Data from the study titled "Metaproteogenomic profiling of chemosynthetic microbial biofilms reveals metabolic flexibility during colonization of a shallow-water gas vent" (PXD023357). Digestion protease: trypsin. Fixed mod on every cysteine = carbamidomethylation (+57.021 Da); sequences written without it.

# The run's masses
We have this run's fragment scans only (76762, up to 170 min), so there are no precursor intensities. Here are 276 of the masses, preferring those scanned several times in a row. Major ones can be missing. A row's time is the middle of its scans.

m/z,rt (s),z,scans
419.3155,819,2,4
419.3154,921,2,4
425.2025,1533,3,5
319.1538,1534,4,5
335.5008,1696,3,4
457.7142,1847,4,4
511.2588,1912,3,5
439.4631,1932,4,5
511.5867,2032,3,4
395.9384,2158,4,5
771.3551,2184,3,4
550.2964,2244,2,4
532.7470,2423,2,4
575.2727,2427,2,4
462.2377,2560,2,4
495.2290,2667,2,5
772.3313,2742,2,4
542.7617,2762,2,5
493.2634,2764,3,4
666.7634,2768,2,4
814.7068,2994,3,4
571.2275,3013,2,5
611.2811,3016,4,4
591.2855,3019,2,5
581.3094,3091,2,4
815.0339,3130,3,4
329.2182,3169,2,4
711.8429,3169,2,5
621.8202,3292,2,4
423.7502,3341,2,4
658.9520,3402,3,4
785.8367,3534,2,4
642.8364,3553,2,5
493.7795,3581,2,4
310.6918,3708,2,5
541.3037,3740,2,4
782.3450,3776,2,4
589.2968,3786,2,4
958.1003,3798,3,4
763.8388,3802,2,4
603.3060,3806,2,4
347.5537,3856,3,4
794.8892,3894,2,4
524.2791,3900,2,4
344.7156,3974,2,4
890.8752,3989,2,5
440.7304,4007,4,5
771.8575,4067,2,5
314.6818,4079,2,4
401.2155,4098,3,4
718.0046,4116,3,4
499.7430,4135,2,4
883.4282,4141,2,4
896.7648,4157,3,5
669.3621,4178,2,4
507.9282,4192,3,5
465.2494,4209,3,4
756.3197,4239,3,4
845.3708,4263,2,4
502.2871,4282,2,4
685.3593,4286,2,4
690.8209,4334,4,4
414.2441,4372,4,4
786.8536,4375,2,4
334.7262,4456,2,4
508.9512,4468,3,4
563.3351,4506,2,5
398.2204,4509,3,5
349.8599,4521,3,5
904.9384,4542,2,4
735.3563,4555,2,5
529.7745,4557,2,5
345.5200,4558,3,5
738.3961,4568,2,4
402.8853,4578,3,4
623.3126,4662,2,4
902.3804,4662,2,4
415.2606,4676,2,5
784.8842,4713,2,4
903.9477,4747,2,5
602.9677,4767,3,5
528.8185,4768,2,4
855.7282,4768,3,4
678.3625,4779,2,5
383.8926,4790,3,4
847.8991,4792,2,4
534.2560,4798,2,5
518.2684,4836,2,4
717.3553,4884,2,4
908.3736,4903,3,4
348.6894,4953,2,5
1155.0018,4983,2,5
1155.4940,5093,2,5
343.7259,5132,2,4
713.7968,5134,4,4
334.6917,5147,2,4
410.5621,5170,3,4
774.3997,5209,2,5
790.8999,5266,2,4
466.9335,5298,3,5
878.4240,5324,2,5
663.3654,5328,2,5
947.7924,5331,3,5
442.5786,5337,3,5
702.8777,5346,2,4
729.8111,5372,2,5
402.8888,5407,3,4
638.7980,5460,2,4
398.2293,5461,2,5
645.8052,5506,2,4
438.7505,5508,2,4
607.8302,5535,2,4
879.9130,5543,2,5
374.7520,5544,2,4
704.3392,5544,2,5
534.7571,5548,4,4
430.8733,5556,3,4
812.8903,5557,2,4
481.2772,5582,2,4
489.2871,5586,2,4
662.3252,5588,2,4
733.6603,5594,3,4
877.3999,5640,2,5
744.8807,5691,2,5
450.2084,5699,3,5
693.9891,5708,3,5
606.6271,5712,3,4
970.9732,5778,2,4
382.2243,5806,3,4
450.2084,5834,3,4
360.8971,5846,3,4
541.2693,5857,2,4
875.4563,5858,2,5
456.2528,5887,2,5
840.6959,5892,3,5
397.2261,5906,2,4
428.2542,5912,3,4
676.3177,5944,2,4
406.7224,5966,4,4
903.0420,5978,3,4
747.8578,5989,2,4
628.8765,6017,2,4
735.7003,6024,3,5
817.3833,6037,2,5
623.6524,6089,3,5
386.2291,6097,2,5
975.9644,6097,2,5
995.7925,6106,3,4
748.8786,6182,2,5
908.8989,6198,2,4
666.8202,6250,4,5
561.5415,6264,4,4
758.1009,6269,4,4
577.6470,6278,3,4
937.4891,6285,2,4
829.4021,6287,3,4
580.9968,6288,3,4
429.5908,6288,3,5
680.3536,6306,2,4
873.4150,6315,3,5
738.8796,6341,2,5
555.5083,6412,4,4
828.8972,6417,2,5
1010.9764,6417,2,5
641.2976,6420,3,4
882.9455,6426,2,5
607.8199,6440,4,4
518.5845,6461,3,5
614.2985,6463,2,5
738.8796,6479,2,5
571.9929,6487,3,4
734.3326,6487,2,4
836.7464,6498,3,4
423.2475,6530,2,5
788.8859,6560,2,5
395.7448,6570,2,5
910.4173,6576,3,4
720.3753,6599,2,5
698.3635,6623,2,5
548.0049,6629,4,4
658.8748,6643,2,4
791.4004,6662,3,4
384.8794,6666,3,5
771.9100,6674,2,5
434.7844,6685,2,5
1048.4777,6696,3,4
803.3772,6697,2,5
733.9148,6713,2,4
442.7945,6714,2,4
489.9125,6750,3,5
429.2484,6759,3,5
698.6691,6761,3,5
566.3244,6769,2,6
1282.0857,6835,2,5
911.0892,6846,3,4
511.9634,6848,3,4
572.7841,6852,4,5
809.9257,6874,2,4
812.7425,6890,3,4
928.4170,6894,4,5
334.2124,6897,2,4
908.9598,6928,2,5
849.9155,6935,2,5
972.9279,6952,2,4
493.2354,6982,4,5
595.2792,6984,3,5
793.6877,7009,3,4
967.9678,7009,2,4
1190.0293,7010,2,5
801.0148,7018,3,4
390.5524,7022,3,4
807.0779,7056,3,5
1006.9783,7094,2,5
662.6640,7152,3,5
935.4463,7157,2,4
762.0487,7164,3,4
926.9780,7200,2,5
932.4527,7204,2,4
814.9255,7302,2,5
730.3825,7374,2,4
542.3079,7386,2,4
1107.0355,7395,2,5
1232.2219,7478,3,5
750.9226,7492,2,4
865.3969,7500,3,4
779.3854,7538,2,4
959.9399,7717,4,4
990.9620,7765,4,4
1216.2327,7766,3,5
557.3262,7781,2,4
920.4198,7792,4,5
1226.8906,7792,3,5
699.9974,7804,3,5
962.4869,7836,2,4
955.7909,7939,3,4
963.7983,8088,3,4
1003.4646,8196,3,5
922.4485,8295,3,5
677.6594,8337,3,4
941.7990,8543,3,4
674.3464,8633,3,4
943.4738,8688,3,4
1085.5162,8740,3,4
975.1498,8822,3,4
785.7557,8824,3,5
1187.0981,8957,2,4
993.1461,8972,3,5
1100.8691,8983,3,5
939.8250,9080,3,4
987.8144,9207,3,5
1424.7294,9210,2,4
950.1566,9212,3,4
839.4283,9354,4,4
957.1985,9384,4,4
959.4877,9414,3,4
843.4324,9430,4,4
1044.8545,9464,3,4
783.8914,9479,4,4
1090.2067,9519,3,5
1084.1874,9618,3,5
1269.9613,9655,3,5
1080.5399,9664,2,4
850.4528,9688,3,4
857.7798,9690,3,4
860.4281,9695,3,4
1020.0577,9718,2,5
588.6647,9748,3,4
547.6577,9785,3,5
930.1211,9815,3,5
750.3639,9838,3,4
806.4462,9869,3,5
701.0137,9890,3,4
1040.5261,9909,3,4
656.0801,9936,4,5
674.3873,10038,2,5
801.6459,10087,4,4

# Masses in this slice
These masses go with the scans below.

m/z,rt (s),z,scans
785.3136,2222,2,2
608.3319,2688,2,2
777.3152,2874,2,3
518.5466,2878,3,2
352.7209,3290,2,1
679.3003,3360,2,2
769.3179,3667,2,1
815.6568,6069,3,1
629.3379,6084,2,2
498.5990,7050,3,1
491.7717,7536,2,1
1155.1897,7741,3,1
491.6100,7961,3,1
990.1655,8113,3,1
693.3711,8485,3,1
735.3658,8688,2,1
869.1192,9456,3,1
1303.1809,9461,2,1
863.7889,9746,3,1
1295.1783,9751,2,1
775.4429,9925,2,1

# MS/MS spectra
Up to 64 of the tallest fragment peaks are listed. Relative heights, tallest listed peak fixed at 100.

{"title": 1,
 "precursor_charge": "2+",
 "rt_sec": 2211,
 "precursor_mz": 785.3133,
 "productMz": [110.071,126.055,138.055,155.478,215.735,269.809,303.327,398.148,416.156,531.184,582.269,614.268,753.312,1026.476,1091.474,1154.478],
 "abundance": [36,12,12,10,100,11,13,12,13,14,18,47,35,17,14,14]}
Interpreted peaks: 1154.478 -> y10; 416.156 -> b3 +DYH; 531.184 -> b4 +D; 398.148 -> b3-H2O; 753.312 -> parent-CH4SO^2+; 110.071 -> imm(H)
What it could be:
* DYHDETM[Oxidation]PM[Oxidation]EAAK: 60%
* something unlisted: 40%

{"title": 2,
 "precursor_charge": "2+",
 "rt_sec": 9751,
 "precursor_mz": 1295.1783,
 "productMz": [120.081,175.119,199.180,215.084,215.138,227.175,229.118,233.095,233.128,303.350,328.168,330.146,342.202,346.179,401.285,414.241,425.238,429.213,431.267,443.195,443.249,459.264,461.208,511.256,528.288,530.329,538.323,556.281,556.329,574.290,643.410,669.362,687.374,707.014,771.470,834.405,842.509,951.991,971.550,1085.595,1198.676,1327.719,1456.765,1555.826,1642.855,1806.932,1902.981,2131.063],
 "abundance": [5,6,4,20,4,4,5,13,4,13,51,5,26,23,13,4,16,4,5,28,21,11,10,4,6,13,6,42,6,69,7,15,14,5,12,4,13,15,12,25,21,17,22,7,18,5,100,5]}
Interpreted peaks: 175.119 -> y1 +R; 401.285 -> y3 +LI; 530.329 -> y4 +E; 643.410 -> y5 +L; 771.470 -> y6 +Q; 842.509 -> y7 +A; 971.550 -> y8 +T[Formyl]; 1085.595 -> y9 +N; 1198.676 -> y10 +L; 1327.719 -> y11 +E; 1456.765 -> y12 +E; 1555.826 -> y13 +V; 1642.855 -> y14 +S; 1902.981 -> y16 +PY; 951.991 -> y16^2+; 233.095 -> b2 +MT; 346.179 -> b3 +L; 459.264 -> b4 +I; 574.290 -> b5 +D; 687.374 -> b6 +I; 215.084 -> b2-H2O; 328.168 -> b3-H2O; 556.281 -> b5-H2O; 669.362 -> b6-H2O; 431.267 -> a4; 199.180 -> internal-LI-CO; 215.138 -> internal-TL; 227.175 -> internal-LI; 229.118 -> internal-ID; 342.202 -> internal-LID; 443.249 -> internal-TLID
What it could be:
* MTLIDIPYSVEELNT[Formyl]AQLELIR: 90%

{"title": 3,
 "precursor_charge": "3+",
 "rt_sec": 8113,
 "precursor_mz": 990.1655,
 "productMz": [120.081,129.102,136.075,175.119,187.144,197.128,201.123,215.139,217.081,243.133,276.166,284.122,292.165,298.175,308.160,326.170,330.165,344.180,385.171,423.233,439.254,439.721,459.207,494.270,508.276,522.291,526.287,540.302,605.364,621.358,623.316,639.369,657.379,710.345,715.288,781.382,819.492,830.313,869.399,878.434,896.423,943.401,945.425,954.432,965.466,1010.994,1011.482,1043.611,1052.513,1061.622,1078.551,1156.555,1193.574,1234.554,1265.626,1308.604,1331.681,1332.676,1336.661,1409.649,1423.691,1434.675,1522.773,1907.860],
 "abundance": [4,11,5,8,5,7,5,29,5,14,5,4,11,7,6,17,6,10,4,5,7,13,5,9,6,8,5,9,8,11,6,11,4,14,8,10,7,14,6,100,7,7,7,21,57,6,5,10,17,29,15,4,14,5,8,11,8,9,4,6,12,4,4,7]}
Interpreted peaks: 175.119 -> y1 +R; 276.166 -> y2 +T; 423.233 -> y3 +F; 494.270 -> y4 +A; 623.316 -> y5 +E; 710.345 -> y6 +S; 781.382 -> y7 +A; 878.434 -> y8 +P; 439.721 -> y8^2+; 965.466 -> y9 +S; 1078.551 -> y10 +L; 1193.574 -> y11 +D; 1308.604 -> y12 +D; 1409.649 -> y13 +T; 1907.860 -> y18; 954.432 -> y18^2+; 1156.555 -> y21^2+ +YKI; 243.133 -> b2 +EI; 344.180 -> b3 +T; 657.379 -> b6 +LTV; 1061.622 -> b9 +YKI; 945.425 -> y18-H2O^2+; 326.170 -> b3-H2O; 439.254 -> b4-H2O; 540.302 -> b5-H2O; 639.369 -> b6-H2O; 1043.611 -> b9-H2O; 215.139 -> a2; 201.123 -> internal-TV; 217.081 -> internal-TD; 284.122 -> internal-PGE; 292.165 -> internal-YK; 298.175 -> internal-LSP; 385.171 -> internal-PGET; 120.081 -> imm(F); 136.075 -> imm(Y)
What it could be:
* EITLTVYKIPGETNTDDLSPASEAFTR: 99%

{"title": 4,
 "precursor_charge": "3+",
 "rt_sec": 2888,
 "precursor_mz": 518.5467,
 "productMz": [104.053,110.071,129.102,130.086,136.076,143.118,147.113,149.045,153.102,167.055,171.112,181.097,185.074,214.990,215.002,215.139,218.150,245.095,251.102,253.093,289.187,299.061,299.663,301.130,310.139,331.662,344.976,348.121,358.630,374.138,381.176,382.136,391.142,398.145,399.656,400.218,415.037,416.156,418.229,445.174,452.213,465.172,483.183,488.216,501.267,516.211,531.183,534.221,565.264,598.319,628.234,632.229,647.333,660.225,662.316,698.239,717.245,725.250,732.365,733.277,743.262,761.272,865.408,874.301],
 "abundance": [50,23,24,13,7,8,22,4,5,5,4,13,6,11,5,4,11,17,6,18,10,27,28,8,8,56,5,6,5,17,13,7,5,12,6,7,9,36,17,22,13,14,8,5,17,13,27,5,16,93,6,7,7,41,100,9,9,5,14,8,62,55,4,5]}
Interpreted peaks: 147.113 -> y1 +K; 218.150 -> y2 +A; 289.187 -> y3 +A; 418.229 -> y4 +E; 565.264 -> y5 +M[Oxidation]; 662.316 -> y6 +P; 331.662 -> y6^2+; 416.156 -> b3 +DYH; 531.183 -> b4 +D; 660.225 -> b5 +E; 761.272 -> b6 +T; 129.102 -> y1-H2O; 130.086 -> y1-NH3; 400.218 -> y4-H2O; 501.267 -> y5-CH4SO; 598.319 -> y6-CH4SO; 299.663 -> y6-CH4SO^2+; 398.145 -> b3-H2O; 743.262 -> b6-H2O; 874.301 -> b7-H2O; 251.102 -> a2; 632.229 -> a5; 733.277 -> a6; 245.095 -> internal-PM[Oxidation]; 253.093 -> internal-HD; 301.130 -> internal-YH; 348.121 -> internal-M[Oxidation]EA; 374.138 -> internal-PM[Oxidation]E; 382.136 -> internal-HDE; 445.174 -> internal-PM[Oxidation]EA; 483.183 -> internal-HDET; 516.211 -> internal-PM[Oxidation]EAA; 104.053 -> imm(M); 110.071 -> imm(H); 136.076 -> imm(Y)
What it could be:
* DYHDETMPM[Oxidation]EAAK: 99%

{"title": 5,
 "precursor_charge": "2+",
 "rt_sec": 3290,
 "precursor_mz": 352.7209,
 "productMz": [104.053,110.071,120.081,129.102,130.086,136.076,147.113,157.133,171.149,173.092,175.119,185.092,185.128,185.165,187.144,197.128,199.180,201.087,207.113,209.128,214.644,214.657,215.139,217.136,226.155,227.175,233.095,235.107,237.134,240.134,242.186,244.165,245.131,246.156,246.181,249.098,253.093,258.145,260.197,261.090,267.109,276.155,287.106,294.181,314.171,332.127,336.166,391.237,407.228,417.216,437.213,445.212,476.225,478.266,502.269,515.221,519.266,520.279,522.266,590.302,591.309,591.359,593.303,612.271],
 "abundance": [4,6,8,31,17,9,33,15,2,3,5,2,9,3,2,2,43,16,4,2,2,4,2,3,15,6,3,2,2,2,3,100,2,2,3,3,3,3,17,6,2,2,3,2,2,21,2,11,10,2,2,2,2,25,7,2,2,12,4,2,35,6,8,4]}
Interpreted peaks: -
What it could be: none found

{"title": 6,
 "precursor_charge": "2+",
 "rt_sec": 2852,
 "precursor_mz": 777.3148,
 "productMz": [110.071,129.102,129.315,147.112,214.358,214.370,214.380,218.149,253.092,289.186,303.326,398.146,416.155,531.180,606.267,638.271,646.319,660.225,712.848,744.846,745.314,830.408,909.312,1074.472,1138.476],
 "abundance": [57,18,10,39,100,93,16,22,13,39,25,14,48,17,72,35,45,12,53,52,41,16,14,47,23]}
The same neutral mass as scan 4, at another charge. A modification may sit on another residue here, which would move the fragments between the two sites. The peaks in common include that scan's b3, b4, b5, y1, y2 and y3.
Interpreted peaks: 147.112 -> y1 +K; 218.149 -> y2 +A; 289.186 -> y3 +A; 646.319 -> y6 +PME; 1138.476 -> y10; 638.271 -> y11^2+ +H; 416.155 -> b3 +DYH; 531.180 -> b4 +D; 660.225 -> b5 +E; 129.102 -> y1-H2O; 830.408 -> y8-CH4SO; 1074.472 -> y10-CH4SO; 606.267 -> y11-CH4SO^2+; 398.146 -> b3-H2O; 745.314 -> parent-CH4SO^2+; 110.071 -> imm(H)
What it could be:
* DYHDETM[Oxidation]PMEAAK: 99%

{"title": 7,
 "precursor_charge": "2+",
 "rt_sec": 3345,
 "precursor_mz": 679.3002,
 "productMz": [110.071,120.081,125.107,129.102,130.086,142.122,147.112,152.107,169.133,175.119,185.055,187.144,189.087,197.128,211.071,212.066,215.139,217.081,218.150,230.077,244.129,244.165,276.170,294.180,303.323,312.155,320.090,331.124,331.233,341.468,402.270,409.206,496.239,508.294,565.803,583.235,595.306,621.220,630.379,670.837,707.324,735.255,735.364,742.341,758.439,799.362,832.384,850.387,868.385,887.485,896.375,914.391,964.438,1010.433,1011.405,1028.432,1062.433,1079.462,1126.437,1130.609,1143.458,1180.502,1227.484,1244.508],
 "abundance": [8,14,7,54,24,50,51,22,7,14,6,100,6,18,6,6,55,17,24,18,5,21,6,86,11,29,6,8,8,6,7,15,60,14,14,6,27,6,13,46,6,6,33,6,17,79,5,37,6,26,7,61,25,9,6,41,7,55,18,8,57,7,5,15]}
Interpreted peaks: 147.112 -> y1 +K; 294.180 -> y2 +F; 409.206 -> y3 +D; 496.239 -> y4 +S; 595.306 -> y5 +V; 742.341 -> y6 +M[Oxidation]; 799.362 -> y7 +G; 914.391 -> y8 +N[Deamidated]; 1028.432 -> y9 +N; 1143.458 -> y10 +D; 1244.508 -> y11 +T; 215.139 -> b2 +LT; 129.102 -> y1-H2O; 130.086 -> y1-NH3; 276.170 -> y2-H2O; 735.364 -> y7-CH4SO; 850.387 -> y8-CH4SO; 896.375 -> y8-H2O; 964.438 -> y9-CH4SO; 1011.405 -> y9-NH3; 1079.462 -> y10-CH4SO; 1126.437 -> y10-NH3; 1180.502 -> y11-CH4SO; 1227.484 -> y11-NH3; 197.128 -> b2-H2O; 312.155 -> b3-H2O; 187.144 -> a2; 189.087 -> internal-TD-CO; 217.081 -> internal-TD; 230.077 -> internal-DN; 320.090 -> internal-N[Deamidated]GM[Oxidation]; 331.124 -> internal-TDN; 120.081 -> imm(F)
What it could be:
* LTDNN[Deamidated]GM[Oxidation]VSDFK: 99%

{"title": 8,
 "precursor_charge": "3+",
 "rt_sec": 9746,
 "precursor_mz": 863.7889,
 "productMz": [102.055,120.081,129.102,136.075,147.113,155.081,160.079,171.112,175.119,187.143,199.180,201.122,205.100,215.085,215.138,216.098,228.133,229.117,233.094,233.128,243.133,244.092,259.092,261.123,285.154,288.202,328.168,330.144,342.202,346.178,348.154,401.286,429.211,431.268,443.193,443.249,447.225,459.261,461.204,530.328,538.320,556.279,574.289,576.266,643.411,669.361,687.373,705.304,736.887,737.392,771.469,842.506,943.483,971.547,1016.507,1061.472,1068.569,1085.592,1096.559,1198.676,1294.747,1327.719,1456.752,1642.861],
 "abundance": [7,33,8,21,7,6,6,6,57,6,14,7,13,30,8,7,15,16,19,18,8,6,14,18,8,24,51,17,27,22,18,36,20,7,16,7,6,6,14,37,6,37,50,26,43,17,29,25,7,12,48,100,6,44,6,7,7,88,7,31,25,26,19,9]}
The same neutral mass as scan 2, in a different charge state and at about the same time. Recurring here: that scan's y6, y7, y8, y9, y10, y11, y12 and y14.
Interpreted peaks: 175.119 -> y1 +R; 288.202 -> y2 +I; 401.286 -> y3 +L; 530.328 -> y4 +E; 643.411 -> y5 +L; 771.469 -> y6 +Q; 842.506 -> y7 +A; 971.547 -> y8 +T[Formyl]; 1085.592 -> y9 +N; 1198.676 -> y10 +L; 1327.719 -> y11 +E; 1456.752 -> y12 +E; 1642.861 -> y14 +SV; 233.094 -> b2 +MT; 346.178 -> b3 +L; 459.261 -> b4 +I; 574.289 -> b5 +D; 687.373 -> b6 +I; 1068.569 -> y9-NH3; 943.483 -> y16-NH3^2+; 215.085 -> b2-H2O; 328.168 -> b3-H2O; 556.279 -> b5-H2O; 669.361 -> b6-H2O; 1016.507 -> b9-H2O; 205.100 -> a2; 431.268 -> a4; 187.143 -> internal-TL-CO; 201.122 -> internal-ID-CO; 215.138 -> internal-TL; 216.098 -> internal-NT[Formyl]-CO; 228.133 -> internal-LN; 229.117 -> internal-ID; 233.128 -> internal-PY-CO; 243.133 -> internal-EL; 244.092 -> internal-NT[Formyl]; 259.092 -> internal-EE; 261.123 -> internal-PY; 330.144 -> internal-PYS-H2O; 342.202 -> internal-LID; 348.154 -> internal-PYS; 443.249 -> internal-TLID; 447.225 -> internal-PYSV; 576.266 -> internal-PYSVE; 705.304 -> internal-PYSVEE; 102.055 -> imm(E); 136.075 -> imm(Y)
What it could be:
* MTLIDIPYSVEELNT[Formyl]AQLELIR: 90%

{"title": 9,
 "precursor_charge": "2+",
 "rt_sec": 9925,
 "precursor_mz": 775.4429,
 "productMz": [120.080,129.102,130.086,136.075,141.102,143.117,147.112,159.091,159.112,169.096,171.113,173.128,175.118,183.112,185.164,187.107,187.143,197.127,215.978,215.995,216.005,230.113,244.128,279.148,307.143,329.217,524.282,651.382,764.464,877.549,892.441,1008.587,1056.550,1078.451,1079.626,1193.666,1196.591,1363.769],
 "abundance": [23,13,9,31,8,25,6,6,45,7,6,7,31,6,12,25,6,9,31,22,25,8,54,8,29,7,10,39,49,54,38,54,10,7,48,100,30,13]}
Interpreted peaks: 175.118 -> y1 +R; 651.382 -> y5; 764.464 -> y6 +L; 877.549 -> y7 +I; 1008.587 -> y8 +M; 1079.626 -> y9 +A; 1193.666 -> y10 +N; 1363.769 -> y12 +GI; 187.107 -> b2 +SV; 244.128 -> b3 +G; 169.096 -> b2-H2O; 524.282 -> b6-H2O; 159.112 -> a2; 143.117 -> internal-GI-CO; 171.113 -> internal-GI; 136.075 -> imm(Y)
What it could be:
* SVGINAMILSLLYR: 99%

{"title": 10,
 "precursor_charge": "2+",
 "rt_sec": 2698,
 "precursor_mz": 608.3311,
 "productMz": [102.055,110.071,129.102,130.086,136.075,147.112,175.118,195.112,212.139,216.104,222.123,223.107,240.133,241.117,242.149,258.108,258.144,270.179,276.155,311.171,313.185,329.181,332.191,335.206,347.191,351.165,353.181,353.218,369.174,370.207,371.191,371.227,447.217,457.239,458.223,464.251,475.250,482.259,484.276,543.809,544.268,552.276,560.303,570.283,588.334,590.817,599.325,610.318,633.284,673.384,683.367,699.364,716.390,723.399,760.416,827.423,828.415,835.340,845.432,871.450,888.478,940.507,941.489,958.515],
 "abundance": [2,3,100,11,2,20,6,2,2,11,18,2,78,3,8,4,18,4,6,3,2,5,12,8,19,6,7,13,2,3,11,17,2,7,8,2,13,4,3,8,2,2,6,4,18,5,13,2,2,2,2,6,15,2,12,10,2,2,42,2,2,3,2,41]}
Interpreted peaks: 147.112 -> y1 +K; 276.155 -> y2 +E; 347.191 -> y3 +A; 475.250 -> y4 +Q; 588.334 -> y5 +L; 716.390 -> y6 +Q; 845.432 -> y7 +E; 958.515 -> y8 +I; 543.809 -> y9^2+ +K; 258.144 -> b2 +EK; 371.227 -> b3 +I; 940.507 -> b8; 129.102 -> y1-H2O; 130.086 -> y1-NH3; 329.181 -> y3-H2O; 457.239 -> y4-H2O; 458.223 -> y4-NH3; 699.364 -> y6-NH3; 827.423 -> y7-H2O; 941.489 -> y8-NH3; 240.133 -> b2-H2O; 241.117 -> b2-NH3; 353.218 -> b3-H2O; 482.259 -> b4-H2O; 610.318 -> b5-H2O; 723.399 -> b6-H2O; 102.055 -> a1; 599.325 -> parent-H2O^2+; 242.149 -> internal-QL; 258.108 -> internal-EQ; 313.185 -> internal-LQA; 353.181 -> internal-IEQ-H2O; 370.207 -> internal-QLQ; 371.191 -> internal-IEQ; 484.276 -> internal-IEQL
What it could be:
* EKIEQLQAEK: 99%

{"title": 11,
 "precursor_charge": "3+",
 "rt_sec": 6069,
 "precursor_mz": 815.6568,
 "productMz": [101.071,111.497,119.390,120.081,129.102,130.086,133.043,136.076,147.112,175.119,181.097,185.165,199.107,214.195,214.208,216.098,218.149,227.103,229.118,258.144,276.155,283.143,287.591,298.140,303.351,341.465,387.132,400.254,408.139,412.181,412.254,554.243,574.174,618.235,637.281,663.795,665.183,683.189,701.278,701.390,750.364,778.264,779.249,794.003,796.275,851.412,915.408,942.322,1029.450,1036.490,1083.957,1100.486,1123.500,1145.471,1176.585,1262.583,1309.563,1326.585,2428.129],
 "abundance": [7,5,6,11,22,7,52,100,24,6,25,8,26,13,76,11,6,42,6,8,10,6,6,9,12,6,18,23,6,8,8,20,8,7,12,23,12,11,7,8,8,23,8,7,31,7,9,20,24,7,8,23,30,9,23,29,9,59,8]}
Interpreted peaks: 147.112 -> y1 +K; 276.155 -> y2 +E; 554.243 -> y4 +YD; 701.278 -> y5 +M[Oxidation]; 915.408 -> y7 +TL; 1029.450 -> y8 +N; 1100.486 -> y9 +A; 1326.585 -> y11 +PE; 663.795 -> y11^2+; 683.189 -> b5; 796.275 -> b6 +L; 129.102 -> y1-H2O; 130.086 -> y1-NH3; 258.144 -> y2-H2O; 637.281 -> y5-CH4SO; 750.364 -> y6-CH4SO; 851.412 -> y7-CH4SO; 1036.490 -> y9-CH4SO; 1262.583 -> y11-CH4SO; 1309.563 -> y11-NH3; 665.183 -> b5-H2O; 778.264 -> b6-H2O; 779.249 -> b6-NH3; 133.043 -> a1; 199.107 -> internal-PE-CO; 216.098 -> internal-NT; 227.103 -> internal-PE; 298.140 -> internal-PEA; 387.132 -> internal-CPE; 408.139 -> internal-YDE; 412.181 -> internal-PEAN; 136.076 -> imm(Y)
What it could be:
* CNM[Oxidation]CTLYCPEANTLM[Oxidation]YDEK: 99%

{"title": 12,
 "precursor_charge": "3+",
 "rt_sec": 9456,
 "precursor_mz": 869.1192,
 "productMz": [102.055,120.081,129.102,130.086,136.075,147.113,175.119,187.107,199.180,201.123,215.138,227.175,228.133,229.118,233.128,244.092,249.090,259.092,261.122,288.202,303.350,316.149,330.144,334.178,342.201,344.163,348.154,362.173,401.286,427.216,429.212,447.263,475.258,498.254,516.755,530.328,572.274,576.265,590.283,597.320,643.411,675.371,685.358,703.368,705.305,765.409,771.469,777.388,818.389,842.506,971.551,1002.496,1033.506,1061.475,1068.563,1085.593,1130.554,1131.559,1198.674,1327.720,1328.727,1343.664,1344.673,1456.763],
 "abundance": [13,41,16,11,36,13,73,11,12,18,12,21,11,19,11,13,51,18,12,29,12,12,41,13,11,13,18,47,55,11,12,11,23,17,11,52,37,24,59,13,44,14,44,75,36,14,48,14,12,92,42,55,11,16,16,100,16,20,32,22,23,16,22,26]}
Against scan 8, this peptide measures about 15.99 Da heavier. Recurring here: that scan's y5, y6, y7, y8, y9, y10, y11 and y12. Shifted by that mass: that scan's b2 to 249.090, b3 to 362.173, b4 to 475.258, b5 to 590.283, b6 to 703.368.
Interpreted peaks: 175.119 -> y1 +R; 288.202 -> y2 +I; 401.286 -> y3 +L; 530.328 -> y4 +E; 643.411 -> y5 +L; 771.469 -> y6 +Q; 842.506 -> y7 +A; 971.551 -> y8 +T[Formyl]; 1085.593 -> y9 +N; 1198.674 -> y10 +L; 1327.720 -> y11 +E; 1456.763 -> y12 +E; 249.090 -> b2 +M[Oxidation]T; 362.173 -> b3 +L; 475.258 -> b4 +I; 590.283 -> b5 +D; 703.368 -> b6 +I; 1068.563 -> y9-NH3; 344.163 -> b3-H2O; 572.274 -> b5-H2O; 685.358 -> b6-H2O; 1343.664 -> b12-CH4SO; 334.178 -> a3; 447.263 -> a4; 675.371 -> a6; 187.107 -> internal-SV; 199.180 -> internal-LI-CO; 201.123 -> internal-ID-CO; 215.138 -> internal-TL; 227.175 -> internal-LI; 228.133 -> internal-LN; 229.118 -> internal-ID; 233.128 -> internal-PY-CO; 244.092 -> internal-NT[Formyl]; 259.092 -> internal-EE; 261.122 -> internal-PY; 316.149 -> internal-SVE; 330.144 -> internal-PYS-H2O; 342.201 -> internal-LID; 348.154 -> internal-PYS; 576.265 -> internal-PYSVE; 705.305 -> internal-PYSVEE; 102.055 -> imm(E); 136.075 -> imm(Y); 1328.727 -> y11 M+1; 1344.673 -> b12-CH4SO M+1
What it could be:
* M[Oxidation]TLIDIPYSVEELNT[Formyl]AQLELIR: 90%

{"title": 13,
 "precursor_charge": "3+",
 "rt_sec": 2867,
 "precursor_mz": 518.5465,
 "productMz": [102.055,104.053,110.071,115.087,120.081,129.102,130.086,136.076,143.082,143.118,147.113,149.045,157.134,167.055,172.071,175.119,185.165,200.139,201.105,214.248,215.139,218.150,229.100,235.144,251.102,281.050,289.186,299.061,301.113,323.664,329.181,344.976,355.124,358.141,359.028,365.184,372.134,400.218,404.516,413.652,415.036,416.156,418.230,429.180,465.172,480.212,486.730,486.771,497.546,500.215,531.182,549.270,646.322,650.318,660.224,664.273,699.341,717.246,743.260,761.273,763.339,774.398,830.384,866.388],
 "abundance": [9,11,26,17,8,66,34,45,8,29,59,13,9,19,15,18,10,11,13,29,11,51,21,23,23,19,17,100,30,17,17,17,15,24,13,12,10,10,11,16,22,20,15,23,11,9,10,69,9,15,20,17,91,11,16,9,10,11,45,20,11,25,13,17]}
The same precursor as scan 4 and at about the same time. A modification may sit on another residue here, which would move the fragments between the two sites. Recurring here: that scan's b3, b4, b5, b6, y1, y2, y3 and y4.
Interpreted peaks: 147.113 -> y1 +K; 218.150 -> y2 +A; 289.186 -> y3 +A; 418.230 -> y4 +E; 549.270 -> y5 +M; 646.322 -> y6 +P; 323.664 -> y6^2+; 416.156 -> b3 +DYH; 531.182 -> b4 +D; 660.224 -> b5 +E; 761.273 -> b6 +T; 129.102 -> y1-H2O; 130.086 -> y1-NH3; 200.139 -> y2-H2O; 400.218 -> y4-H2O; 201.105 -> y4-NH3^2+; 743.260 -> b6-H2O; 372.134 -> b6-H2O^2+; 251.102 -> a2; 358.141 -> internal-PME; 429.180 -> internal-PMEA; 500.215 -> internal-PMEAA; 102.055 -> imm(E); 104.053 -> imm(M); 110.071 -> imm(H); 136.076 -> imm(Y)
What it could be:
* DYHDETM[Oxidation]PMEAAK: 99%

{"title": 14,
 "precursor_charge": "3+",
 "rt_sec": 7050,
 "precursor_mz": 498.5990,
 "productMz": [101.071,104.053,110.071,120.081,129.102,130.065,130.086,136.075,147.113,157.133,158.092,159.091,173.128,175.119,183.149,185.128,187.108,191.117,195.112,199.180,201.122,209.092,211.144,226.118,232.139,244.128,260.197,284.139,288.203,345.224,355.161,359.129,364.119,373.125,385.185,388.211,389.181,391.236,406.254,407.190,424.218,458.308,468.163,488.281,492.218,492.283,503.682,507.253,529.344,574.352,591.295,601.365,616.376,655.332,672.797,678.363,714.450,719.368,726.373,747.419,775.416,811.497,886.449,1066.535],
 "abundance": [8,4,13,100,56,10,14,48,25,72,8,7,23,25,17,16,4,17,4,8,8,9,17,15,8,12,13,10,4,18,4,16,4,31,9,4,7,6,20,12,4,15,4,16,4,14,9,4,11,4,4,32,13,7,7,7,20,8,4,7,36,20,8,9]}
Interpreted peaks: 147.113 -> y1 +K; 260.197 -> y2 +I; 391.236 -> y3 +M; 492.283 -> y4 +T; 678.363 -> y5 +W; 775.416 -> y6 +P; 388.211 -> y6^2+; 1066.535 -> y8 +YQ; 655.332 -> y10^2+ +DK; 185.128 -> b2 +AI; 719.368 -> b6; 129.102 -> y1-H2O; 130.086 -> y1-NH3; 886.449 -> y7-NH3; 157.133 -> a2; 385.185 -> internal-PWT; 389.181 -> internal-YQP; 407.190 -> internal-DKY; 101.071 -> imm(Q); 104.053 -> imm(M); 136.075 -> imm(Y); 159.091 -> imm(W)
What it could be:
* AIDKYQPWTMIK: 99%

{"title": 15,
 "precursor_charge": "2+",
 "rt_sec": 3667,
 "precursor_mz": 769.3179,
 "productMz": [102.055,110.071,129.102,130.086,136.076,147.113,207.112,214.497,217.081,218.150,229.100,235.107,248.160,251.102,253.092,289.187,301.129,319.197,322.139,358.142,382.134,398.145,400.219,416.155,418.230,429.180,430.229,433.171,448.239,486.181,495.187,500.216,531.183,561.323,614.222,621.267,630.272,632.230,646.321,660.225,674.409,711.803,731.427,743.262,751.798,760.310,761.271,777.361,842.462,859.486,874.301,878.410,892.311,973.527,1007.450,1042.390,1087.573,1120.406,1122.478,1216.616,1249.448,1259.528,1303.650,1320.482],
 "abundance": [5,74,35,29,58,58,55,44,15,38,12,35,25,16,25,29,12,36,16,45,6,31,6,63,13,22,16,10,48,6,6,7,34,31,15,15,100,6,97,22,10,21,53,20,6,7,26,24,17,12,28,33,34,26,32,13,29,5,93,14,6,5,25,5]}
Relative to scan 6, this peptide measures about 15.99 Da lighter. Shared peaks include scan 6's b3, b4, b5, y1, y2, y3 and y6. Moved by the same mass, divided by the ion's charge: that scan's y10 to 1122.478, y11^2+ to 630.272.
Interpreted peaks: 147.113 -> y1 +K; 218.150 -> y2 +A; 289.187 -> y3 +A; 418.230 -> y4 +E; 646.321 -> y6 +PM; 777.361 -> y7 +M; 878.410 -> y8 +T; 1007.450 -> y9 +E; 1122.478 -> y10 +D; 1259.528 -> y11 +H; 630.272 -> y11^2+; 711.803 -> y12^2+ +Y; 416.155 -> b3 +DYH; 531.183 -> b4 +D; 660.225 -> b5 +E; 761.271 -> b6 +T; 892.311 -> b7 +M; 495.187 -> b8^2+ +P; 1120.406 -> b9 +M; 1249.448 -> b10 +E; 1320.482 -> b11 +A; 129.102 -> y1-H2O; 130.086 -> y1-NH3; 400.219 -> y4-H2O; 621.267 -> y11-H2O^2+; 398.145 -> b3-H2O; 743.262 -> b6-H2O; 874.301 -> b7-H2O; 486.181 -> b8-H2O^2+; 251.102 -> a2; 632.230 -> a5; 760.310 -> parent-H2O^2+; 229.100 -> internal-MP; 253.092 -> internal-HD; 301.129 -> internal-YH; 358.142 -> internal-PME; 382.134 -> internal-HDE; 429.180 -> internal-PMEA; 500.216 -> internal-PMEAA; 102.055 -> imm(E); 110.071 -> imm(H); 136.076 -> imm(Y)
What it could be:
* DYHDETMPMEAAK: 99%

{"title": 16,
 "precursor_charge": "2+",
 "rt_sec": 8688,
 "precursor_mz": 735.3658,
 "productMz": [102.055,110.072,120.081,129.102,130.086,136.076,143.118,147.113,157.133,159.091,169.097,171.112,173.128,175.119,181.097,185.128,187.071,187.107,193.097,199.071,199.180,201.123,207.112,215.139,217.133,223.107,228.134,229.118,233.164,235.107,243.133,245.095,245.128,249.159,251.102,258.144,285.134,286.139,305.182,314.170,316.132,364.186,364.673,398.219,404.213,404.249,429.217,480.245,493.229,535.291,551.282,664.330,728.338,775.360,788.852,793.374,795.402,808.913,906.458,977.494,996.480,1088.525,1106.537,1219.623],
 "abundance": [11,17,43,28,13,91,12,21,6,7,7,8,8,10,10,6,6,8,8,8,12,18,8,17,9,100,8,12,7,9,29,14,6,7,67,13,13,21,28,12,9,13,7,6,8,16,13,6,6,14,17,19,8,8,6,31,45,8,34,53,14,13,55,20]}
Interpreted peaks: 147.113 -> y1 +K; 305.182 -> y3 +GT; 404.249 -> y4 +V; 535.291 -> y5 +M; 664.330 -> y6 +E; 793.374 -> y7 +E; 906.458 -> y8 +L; 977.494 -> y9 +A; 1106.537 -> y10 +E; 1219.623 -> y11 +I; 251.102 -> b2 +SY; 364.186 -> b3 +I; 493.229 -> b4 +E; 129.102 -> y1-H2O; 130.086 -> y1-NH3; 775.360 -> y7-H2O; 480.245 -> y9-H2O^2+; 1088.525 -> y10-H2O; 223.107 -> a2; 157.133 -> internal-AL-CO; 185.128 -> internal-AL; 215.139 -> internal-IE-CO; 243.133 -> internal-IE; 258.144 -> internal-VGT; 314.170 -> internal-IEA; 102.055 -> imm(E); 136.076 -> imm(Y)
What it could be:
* SYIEALEEMVGTK: 99%

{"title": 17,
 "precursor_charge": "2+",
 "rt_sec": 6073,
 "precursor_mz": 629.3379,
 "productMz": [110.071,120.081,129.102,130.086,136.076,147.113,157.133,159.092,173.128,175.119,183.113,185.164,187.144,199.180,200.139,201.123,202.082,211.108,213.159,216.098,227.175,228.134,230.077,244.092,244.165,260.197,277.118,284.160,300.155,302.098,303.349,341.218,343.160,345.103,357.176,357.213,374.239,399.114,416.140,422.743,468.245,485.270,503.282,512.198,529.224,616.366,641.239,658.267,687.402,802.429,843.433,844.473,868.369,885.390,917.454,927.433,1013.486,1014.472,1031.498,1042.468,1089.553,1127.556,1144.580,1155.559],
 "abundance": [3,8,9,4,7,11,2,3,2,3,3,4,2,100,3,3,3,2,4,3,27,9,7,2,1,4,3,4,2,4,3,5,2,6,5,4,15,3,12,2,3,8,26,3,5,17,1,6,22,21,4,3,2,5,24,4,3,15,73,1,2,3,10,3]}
Interpreted peaks: 147.113 -> y1 +K; 260.197 -> y2 +L; 374.239 -> y3 +N; 503.282 -> y4 +E; 616.366 -> y5 +I; 687.402 -> y6 +A; 802.429 -> y7 +D; 917.454 -> y8 +D; 1031.498 -> y9 +N; 1144.580 -> y10 +L; 227.175 -> b2 +LL; 341.218 -> b3 +N; 129.102 -> y1-H2O; 130.086 -> y1-NH3; 357.213 -> y3-NH3; 485.270 -> y4-H2O; 1013.486 -> y9-H2O; 1014.472 -> y9-NH3; 1127.556 -> y10-NH3; 199.180 -> a2; 200.139 -> internal-LN-CO; 202.082 -> internal-ND-CO; 216.098 -> internal-EN-CO; 228.134 -> internal-LN; 230.077 -> internal-ND; 244.092 -> internal-EN; 300.155 -> internal-DAI; 302.098 -> internal-DDA; 343.160 -> internal-LND; 345.103 -> internal-NDD; 357.176 -> internal-IEN; 416.140 -> internal-NDDA
What it could be:
* LLNDDAIENLK: 99%

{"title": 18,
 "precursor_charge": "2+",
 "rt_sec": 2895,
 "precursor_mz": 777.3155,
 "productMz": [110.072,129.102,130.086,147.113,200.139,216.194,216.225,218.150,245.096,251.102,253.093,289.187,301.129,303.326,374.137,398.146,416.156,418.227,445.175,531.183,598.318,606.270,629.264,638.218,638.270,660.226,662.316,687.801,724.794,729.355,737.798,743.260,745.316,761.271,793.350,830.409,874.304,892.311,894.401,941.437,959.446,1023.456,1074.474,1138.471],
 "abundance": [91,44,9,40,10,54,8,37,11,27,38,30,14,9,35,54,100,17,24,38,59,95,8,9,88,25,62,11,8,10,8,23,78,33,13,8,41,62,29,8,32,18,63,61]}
Same neutral mass as scan 13, in a different charge state and at about the same time. A modification may sit on another residue here, which would move the fragments between the two sites. Recurring here: scan 13's b3, b4, b5, b6, y1, y2, y3 and y4.
Interpreted peaks: 147.113 -> y1 +K; 218.150 -> y2 +A; 289.187 -> y3 +A; 418.227 -> y4 +E; 662.316 -> y6 +PM[Oxidation]; 793.350 -> y7 +M; 894.401 -> y8 +T; 1023.456 -> y9 +E; 1138.471 -> y10 +D; 638.270 -> y11^2+ +H; 416.156 -> b3 +DYH; 531.183 -> b4 +D; 660.226 -> b5 +E; 761.271 -> b6 +T; 892.311 -> b7 +M; 129.102 -> y1-H2O; 130.086 -> y1-NH3; 200.139 -> y2-H2O; 598.318 -> y6-CH4SO; 729.355 -> y7-CH4SO; 830.409 -> y8-CH4SO; 959.446 -> y9-CH4SO; 1074.474 -> y10-CH4SO; 606.270 -> y11-CH4SO^2+; 629.264 -> y11-H2O^2+; 398.146 -> b3-H2O; 743.260 -> b6-H2O; 874.304 -> b7-H2O; 251.102 -> a2; 745.316 -> parent-CH4SO^2+; 245.096 -> internal-PM[Oxidation]; 253.093 -> internal-HD; 301.129 -> internal-YH; 374.137 -> internal-PM[Oxidation]E; 445.175 -> internal-PM[Oxidation]EA; 110.072 -> imm(H)
What it could be:
* DYHDETMPM[Oxidation]EAAK: 99%

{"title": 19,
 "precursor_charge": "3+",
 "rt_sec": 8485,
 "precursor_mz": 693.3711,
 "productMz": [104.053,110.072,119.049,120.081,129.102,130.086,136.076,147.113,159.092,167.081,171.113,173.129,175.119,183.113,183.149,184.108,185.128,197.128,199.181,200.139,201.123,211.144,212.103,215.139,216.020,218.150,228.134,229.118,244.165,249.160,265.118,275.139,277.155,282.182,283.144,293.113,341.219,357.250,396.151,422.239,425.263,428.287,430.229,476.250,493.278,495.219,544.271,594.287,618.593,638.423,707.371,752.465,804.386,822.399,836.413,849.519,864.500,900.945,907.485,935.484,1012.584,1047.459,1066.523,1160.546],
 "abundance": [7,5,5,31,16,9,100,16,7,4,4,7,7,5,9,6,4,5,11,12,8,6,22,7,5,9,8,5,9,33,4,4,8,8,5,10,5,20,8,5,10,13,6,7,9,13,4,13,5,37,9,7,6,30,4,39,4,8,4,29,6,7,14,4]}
Interpreted peaks: 147.113 -> y1 +K; 357.250 -> y3 +PI; 428.287 -> y4 +A; 638.423 -> y6 +PI; 752.465 -> y7 +N; 849.519 -> y8 +P; 425.263 -> y8^2+; 1012.584 -> y9 +Y; 396.151 -> b3 +EEH; 495.219 -> b4 +V; 594.287 -> b5 +V; 707.371 -> b6 +L; 822.399 -> b7 +D; 935.484 -> b8 +L; 1066.523 -> b9 +M; 129.102 -> y1-H2O; 130.086 -> y1-NH3; 804.386 -> b7-H2O; 900.945 -> b16-H2O^2+; 907.485 -> a8; 183.149 -> internal-PI-CO; 184.108 -> internal-PN-CO; 185.128 -> internal-IA; 201.123 -> internal-LD-CO; 211.144 -> internal-PI; 212.103 -> internal-PN; 229.118 -> internal-LD; 282.182 -> internal-PIA; 422.239 -> internal-PNPI; 493.278 -> internal-PNPIA; 104.053 -> imm(M); 110.072 -> imm(H); 136.076 -> imm(Y)
What it could be:
* EEHVVLDLMYPNPIAPIK: 99%

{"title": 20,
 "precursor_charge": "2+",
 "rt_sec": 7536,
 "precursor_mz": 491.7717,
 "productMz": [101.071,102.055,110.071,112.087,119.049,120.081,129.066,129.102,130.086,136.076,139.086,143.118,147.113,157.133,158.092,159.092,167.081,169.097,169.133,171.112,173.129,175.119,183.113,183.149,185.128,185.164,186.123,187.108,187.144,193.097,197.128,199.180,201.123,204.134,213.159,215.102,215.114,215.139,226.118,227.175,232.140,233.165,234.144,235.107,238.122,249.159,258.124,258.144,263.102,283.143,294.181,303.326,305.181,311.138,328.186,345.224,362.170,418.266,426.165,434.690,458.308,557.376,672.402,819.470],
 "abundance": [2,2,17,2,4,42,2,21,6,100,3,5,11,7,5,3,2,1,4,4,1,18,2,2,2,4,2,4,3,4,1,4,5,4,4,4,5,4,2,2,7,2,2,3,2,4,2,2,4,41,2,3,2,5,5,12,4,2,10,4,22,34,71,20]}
Interpreted peaks: 175.119 -> y1 +R; 232.140 -> y2 +G; 345.224 -> y3 +I; 458.308 -> y4 +L; 557.376 -> y5 +V; 672.402 -> y6 +D; 819.470 -> y7 +F; 311.138 -> b2 +YF; 426.165 -> b3 +D; 158.092 -> y1-NH3; 215.114 -> y2-NH3; 283.143 -> a2; 143.118 -> internal-IG-CO; 171.112 -> internal-IG; 185.164 -> internal-VL-CO; 187.108 -> internal-DV-CO; 199.180 -> internal-LI-CO; 213.159 -> internal-VL; 215.102 -> internal-DV; 227.175 -> internal-LI; 235.107 -> internal-FD-CO; 263.102 -> internal-FD; 328.186 -> internal-DVL; 362.170 -> internal-FDV; 112.087 -> imm(R-NH3); 120.081 -> imm(F); 136.076 -> imm(Y)
What it could be:
* YFDVLIGR: 99%

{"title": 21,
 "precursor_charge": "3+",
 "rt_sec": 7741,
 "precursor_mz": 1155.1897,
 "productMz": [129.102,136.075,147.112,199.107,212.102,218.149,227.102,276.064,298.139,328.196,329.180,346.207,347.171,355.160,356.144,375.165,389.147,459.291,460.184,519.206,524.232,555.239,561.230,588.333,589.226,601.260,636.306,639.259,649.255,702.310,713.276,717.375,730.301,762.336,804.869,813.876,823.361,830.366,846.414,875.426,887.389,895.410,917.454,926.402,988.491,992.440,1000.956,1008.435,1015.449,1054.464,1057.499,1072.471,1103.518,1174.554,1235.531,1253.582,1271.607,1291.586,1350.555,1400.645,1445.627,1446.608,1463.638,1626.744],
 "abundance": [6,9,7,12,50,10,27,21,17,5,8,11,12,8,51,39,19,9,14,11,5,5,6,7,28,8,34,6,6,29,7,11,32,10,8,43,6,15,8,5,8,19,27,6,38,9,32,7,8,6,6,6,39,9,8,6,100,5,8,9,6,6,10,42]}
Interpreted peaks: -
What it could be: unidentified

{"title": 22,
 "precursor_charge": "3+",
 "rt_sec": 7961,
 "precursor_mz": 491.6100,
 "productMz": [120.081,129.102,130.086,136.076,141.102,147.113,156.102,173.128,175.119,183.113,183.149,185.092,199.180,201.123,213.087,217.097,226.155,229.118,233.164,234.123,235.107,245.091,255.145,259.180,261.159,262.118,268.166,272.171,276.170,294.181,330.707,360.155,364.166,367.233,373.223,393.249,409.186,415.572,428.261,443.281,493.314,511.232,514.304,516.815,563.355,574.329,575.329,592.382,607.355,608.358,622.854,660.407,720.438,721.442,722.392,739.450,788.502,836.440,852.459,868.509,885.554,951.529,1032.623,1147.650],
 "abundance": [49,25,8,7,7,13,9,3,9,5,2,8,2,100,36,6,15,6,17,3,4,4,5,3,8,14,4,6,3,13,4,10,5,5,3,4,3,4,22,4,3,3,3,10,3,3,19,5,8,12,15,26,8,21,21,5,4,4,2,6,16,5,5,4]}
Interpreted peaks: 147.113 -> y1 +K; 294.181 -> y2 +F; 393.249 -> y3 +V; 563.355 -> y5 +GI; 660.407 -> y6 +P; 330.707 -> y6^2+; 788.502 -> y7 +K; 885.554 -> y8 +P; 443.281 -> y8^2+; 1032.623 -> y9 +F; 516.815 -> y9^2+; 1147.650 -> y10 +D; 574.329 -> y10^2+; 622.854 -> y11^2+ +P; 415.572 -> y11^3+; 229.118 -> b2 +DI; 129.102 -> y1-H2O; 130.086 -> y1-NH3; 276.170 -> y2-H2O; 201.123 -> a2; 185.092 -> internal-PD-CO; 213.087 -> internal-PD; 226.155 -> internal-PK; 268.166 -> internal-PGI; 360.155 -> internal-PDF; 367.233 -> internal-PGIV; 373.223 -> internal-FPK; 493.314 -> internal-PKPGI; 514.304 -> internal-PGIVF; 592.382 -> internal-PKPGIV; 120.081 -> imm(F)
What it could be:
* DIPDFPKPGIVFK: 99%
Probable second peptide in the scan: FNFFGVPR (2+), giving 175.119 -> y1; 262.118 -> b2; 272.171 -> y2; 409.186 -> b3; 428.261 -> y4; 575.329 -> y5; 836.440 -> y7

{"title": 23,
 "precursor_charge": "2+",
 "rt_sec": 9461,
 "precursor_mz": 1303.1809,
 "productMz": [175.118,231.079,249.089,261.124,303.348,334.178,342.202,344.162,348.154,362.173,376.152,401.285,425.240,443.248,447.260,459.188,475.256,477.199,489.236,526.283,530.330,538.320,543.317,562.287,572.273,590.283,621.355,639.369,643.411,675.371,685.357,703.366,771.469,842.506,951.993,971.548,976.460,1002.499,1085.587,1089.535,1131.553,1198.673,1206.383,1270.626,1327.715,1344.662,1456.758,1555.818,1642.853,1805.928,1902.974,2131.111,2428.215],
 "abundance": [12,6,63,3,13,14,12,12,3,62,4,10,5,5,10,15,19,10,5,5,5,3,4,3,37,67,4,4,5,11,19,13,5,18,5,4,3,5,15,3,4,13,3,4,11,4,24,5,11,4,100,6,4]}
The same neutral mass as scan 12, at another charge and at about the same time. Shared peaks include that scan's y5, y6, y7, y8, y9, y10, y11 and y12.
Interpreted peaks: 175.118 -> y1 +R; 401.285 -> y3 +LI; 530.330 -> y4 +E; 643.411 -> y5 +L; 771.469 -> y6 +Q; 842.506 -> y7 +A; 971.548 -> y8 +T[Formyl]; 1085.587 -> y9 +N; 1198.673 -> y10 +L; 1327.715 -> y11 +E; 1456.758 -> y12 +E; 1555.818 -> y13 +V; 1642.853 -> y14 +S; 1805.928 -> y15 +Y; 1902.974 -> y16 +P; 951.993 -> y16^2+; 249.089 -> b2 +M[Oxidation]T; 362.173 -> b3 +L; 475.256 -> b4 +I; 590.283 -> b5 +D; 703.366 -> b6 +I; 231.079 -> b2-H2O; 344.162 -> b3-H2O; 526.283 -> b5-CH4SO; 572.273 -> b5-H2O; 639.369 -> b6-CH4SO; 685.357 -> b6-H2O; 334.178 -> a3; 447.260 -> a4; 562.287 -> a5; 675.371 -> a6; 261.124 -> internal-PY; 342.202 -> internal-LID; 348.154 -> internal-PYS; 443.248 -> internal-TLID; 489.236 -> internal-DIPY
What it could be:
* M[Oxidation]TLIDIPYSVEELNT[Formyl]AQLELIR: 90%

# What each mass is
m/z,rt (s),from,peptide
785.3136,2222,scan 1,DYHDETM[Oxidation]PM[Oxidation]EAAK (uncertain)
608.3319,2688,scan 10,EKIEQLQAEK
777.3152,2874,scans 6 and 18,DYHDETMPM[Oxidation]EAAK
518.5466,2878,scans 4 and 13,DYHDETM[Oxidation]PMEAAK
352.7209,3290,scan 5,not assigned
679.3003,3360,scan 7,LTDNN[Deamidated]GM[Oxidation]VSDFK
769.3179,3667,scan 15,DYHDETMPMEAAK
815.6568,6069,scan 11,CNM[Oxidation]CTLYCPEANTLM[Oxidation]YDEK
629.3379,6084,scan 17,LLNDDAIENLK
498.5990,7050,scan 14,AIDKYQPWTMIK
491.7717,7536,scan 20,YFDVLIGR
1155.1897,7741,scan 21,not assigned
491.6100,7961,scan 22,DIPDFPKPGIVFK
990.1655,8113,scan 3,EITLTVYKIPGETNTDDLSPASEAFTR
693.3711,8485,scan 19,EEHVVLDLMYPNPIAPIK
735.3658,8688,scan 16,SYIEALEEMVGTK
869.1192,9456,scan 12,M[Oxidation]TLIDIPYSVEELNT[Formyl]AQLELIR
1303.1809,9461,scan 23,M[Oxidation]TLIDIPYSVEELNT[Formyl]AQLELIR
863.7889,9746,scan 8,MTLIDIPYSVEELNT[Formyl]AQLELIR
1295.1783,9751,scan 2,MTLIDIPYSVEELNT[Formyl]AQLELIR
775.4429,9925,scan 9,SVGINAMILSLLYR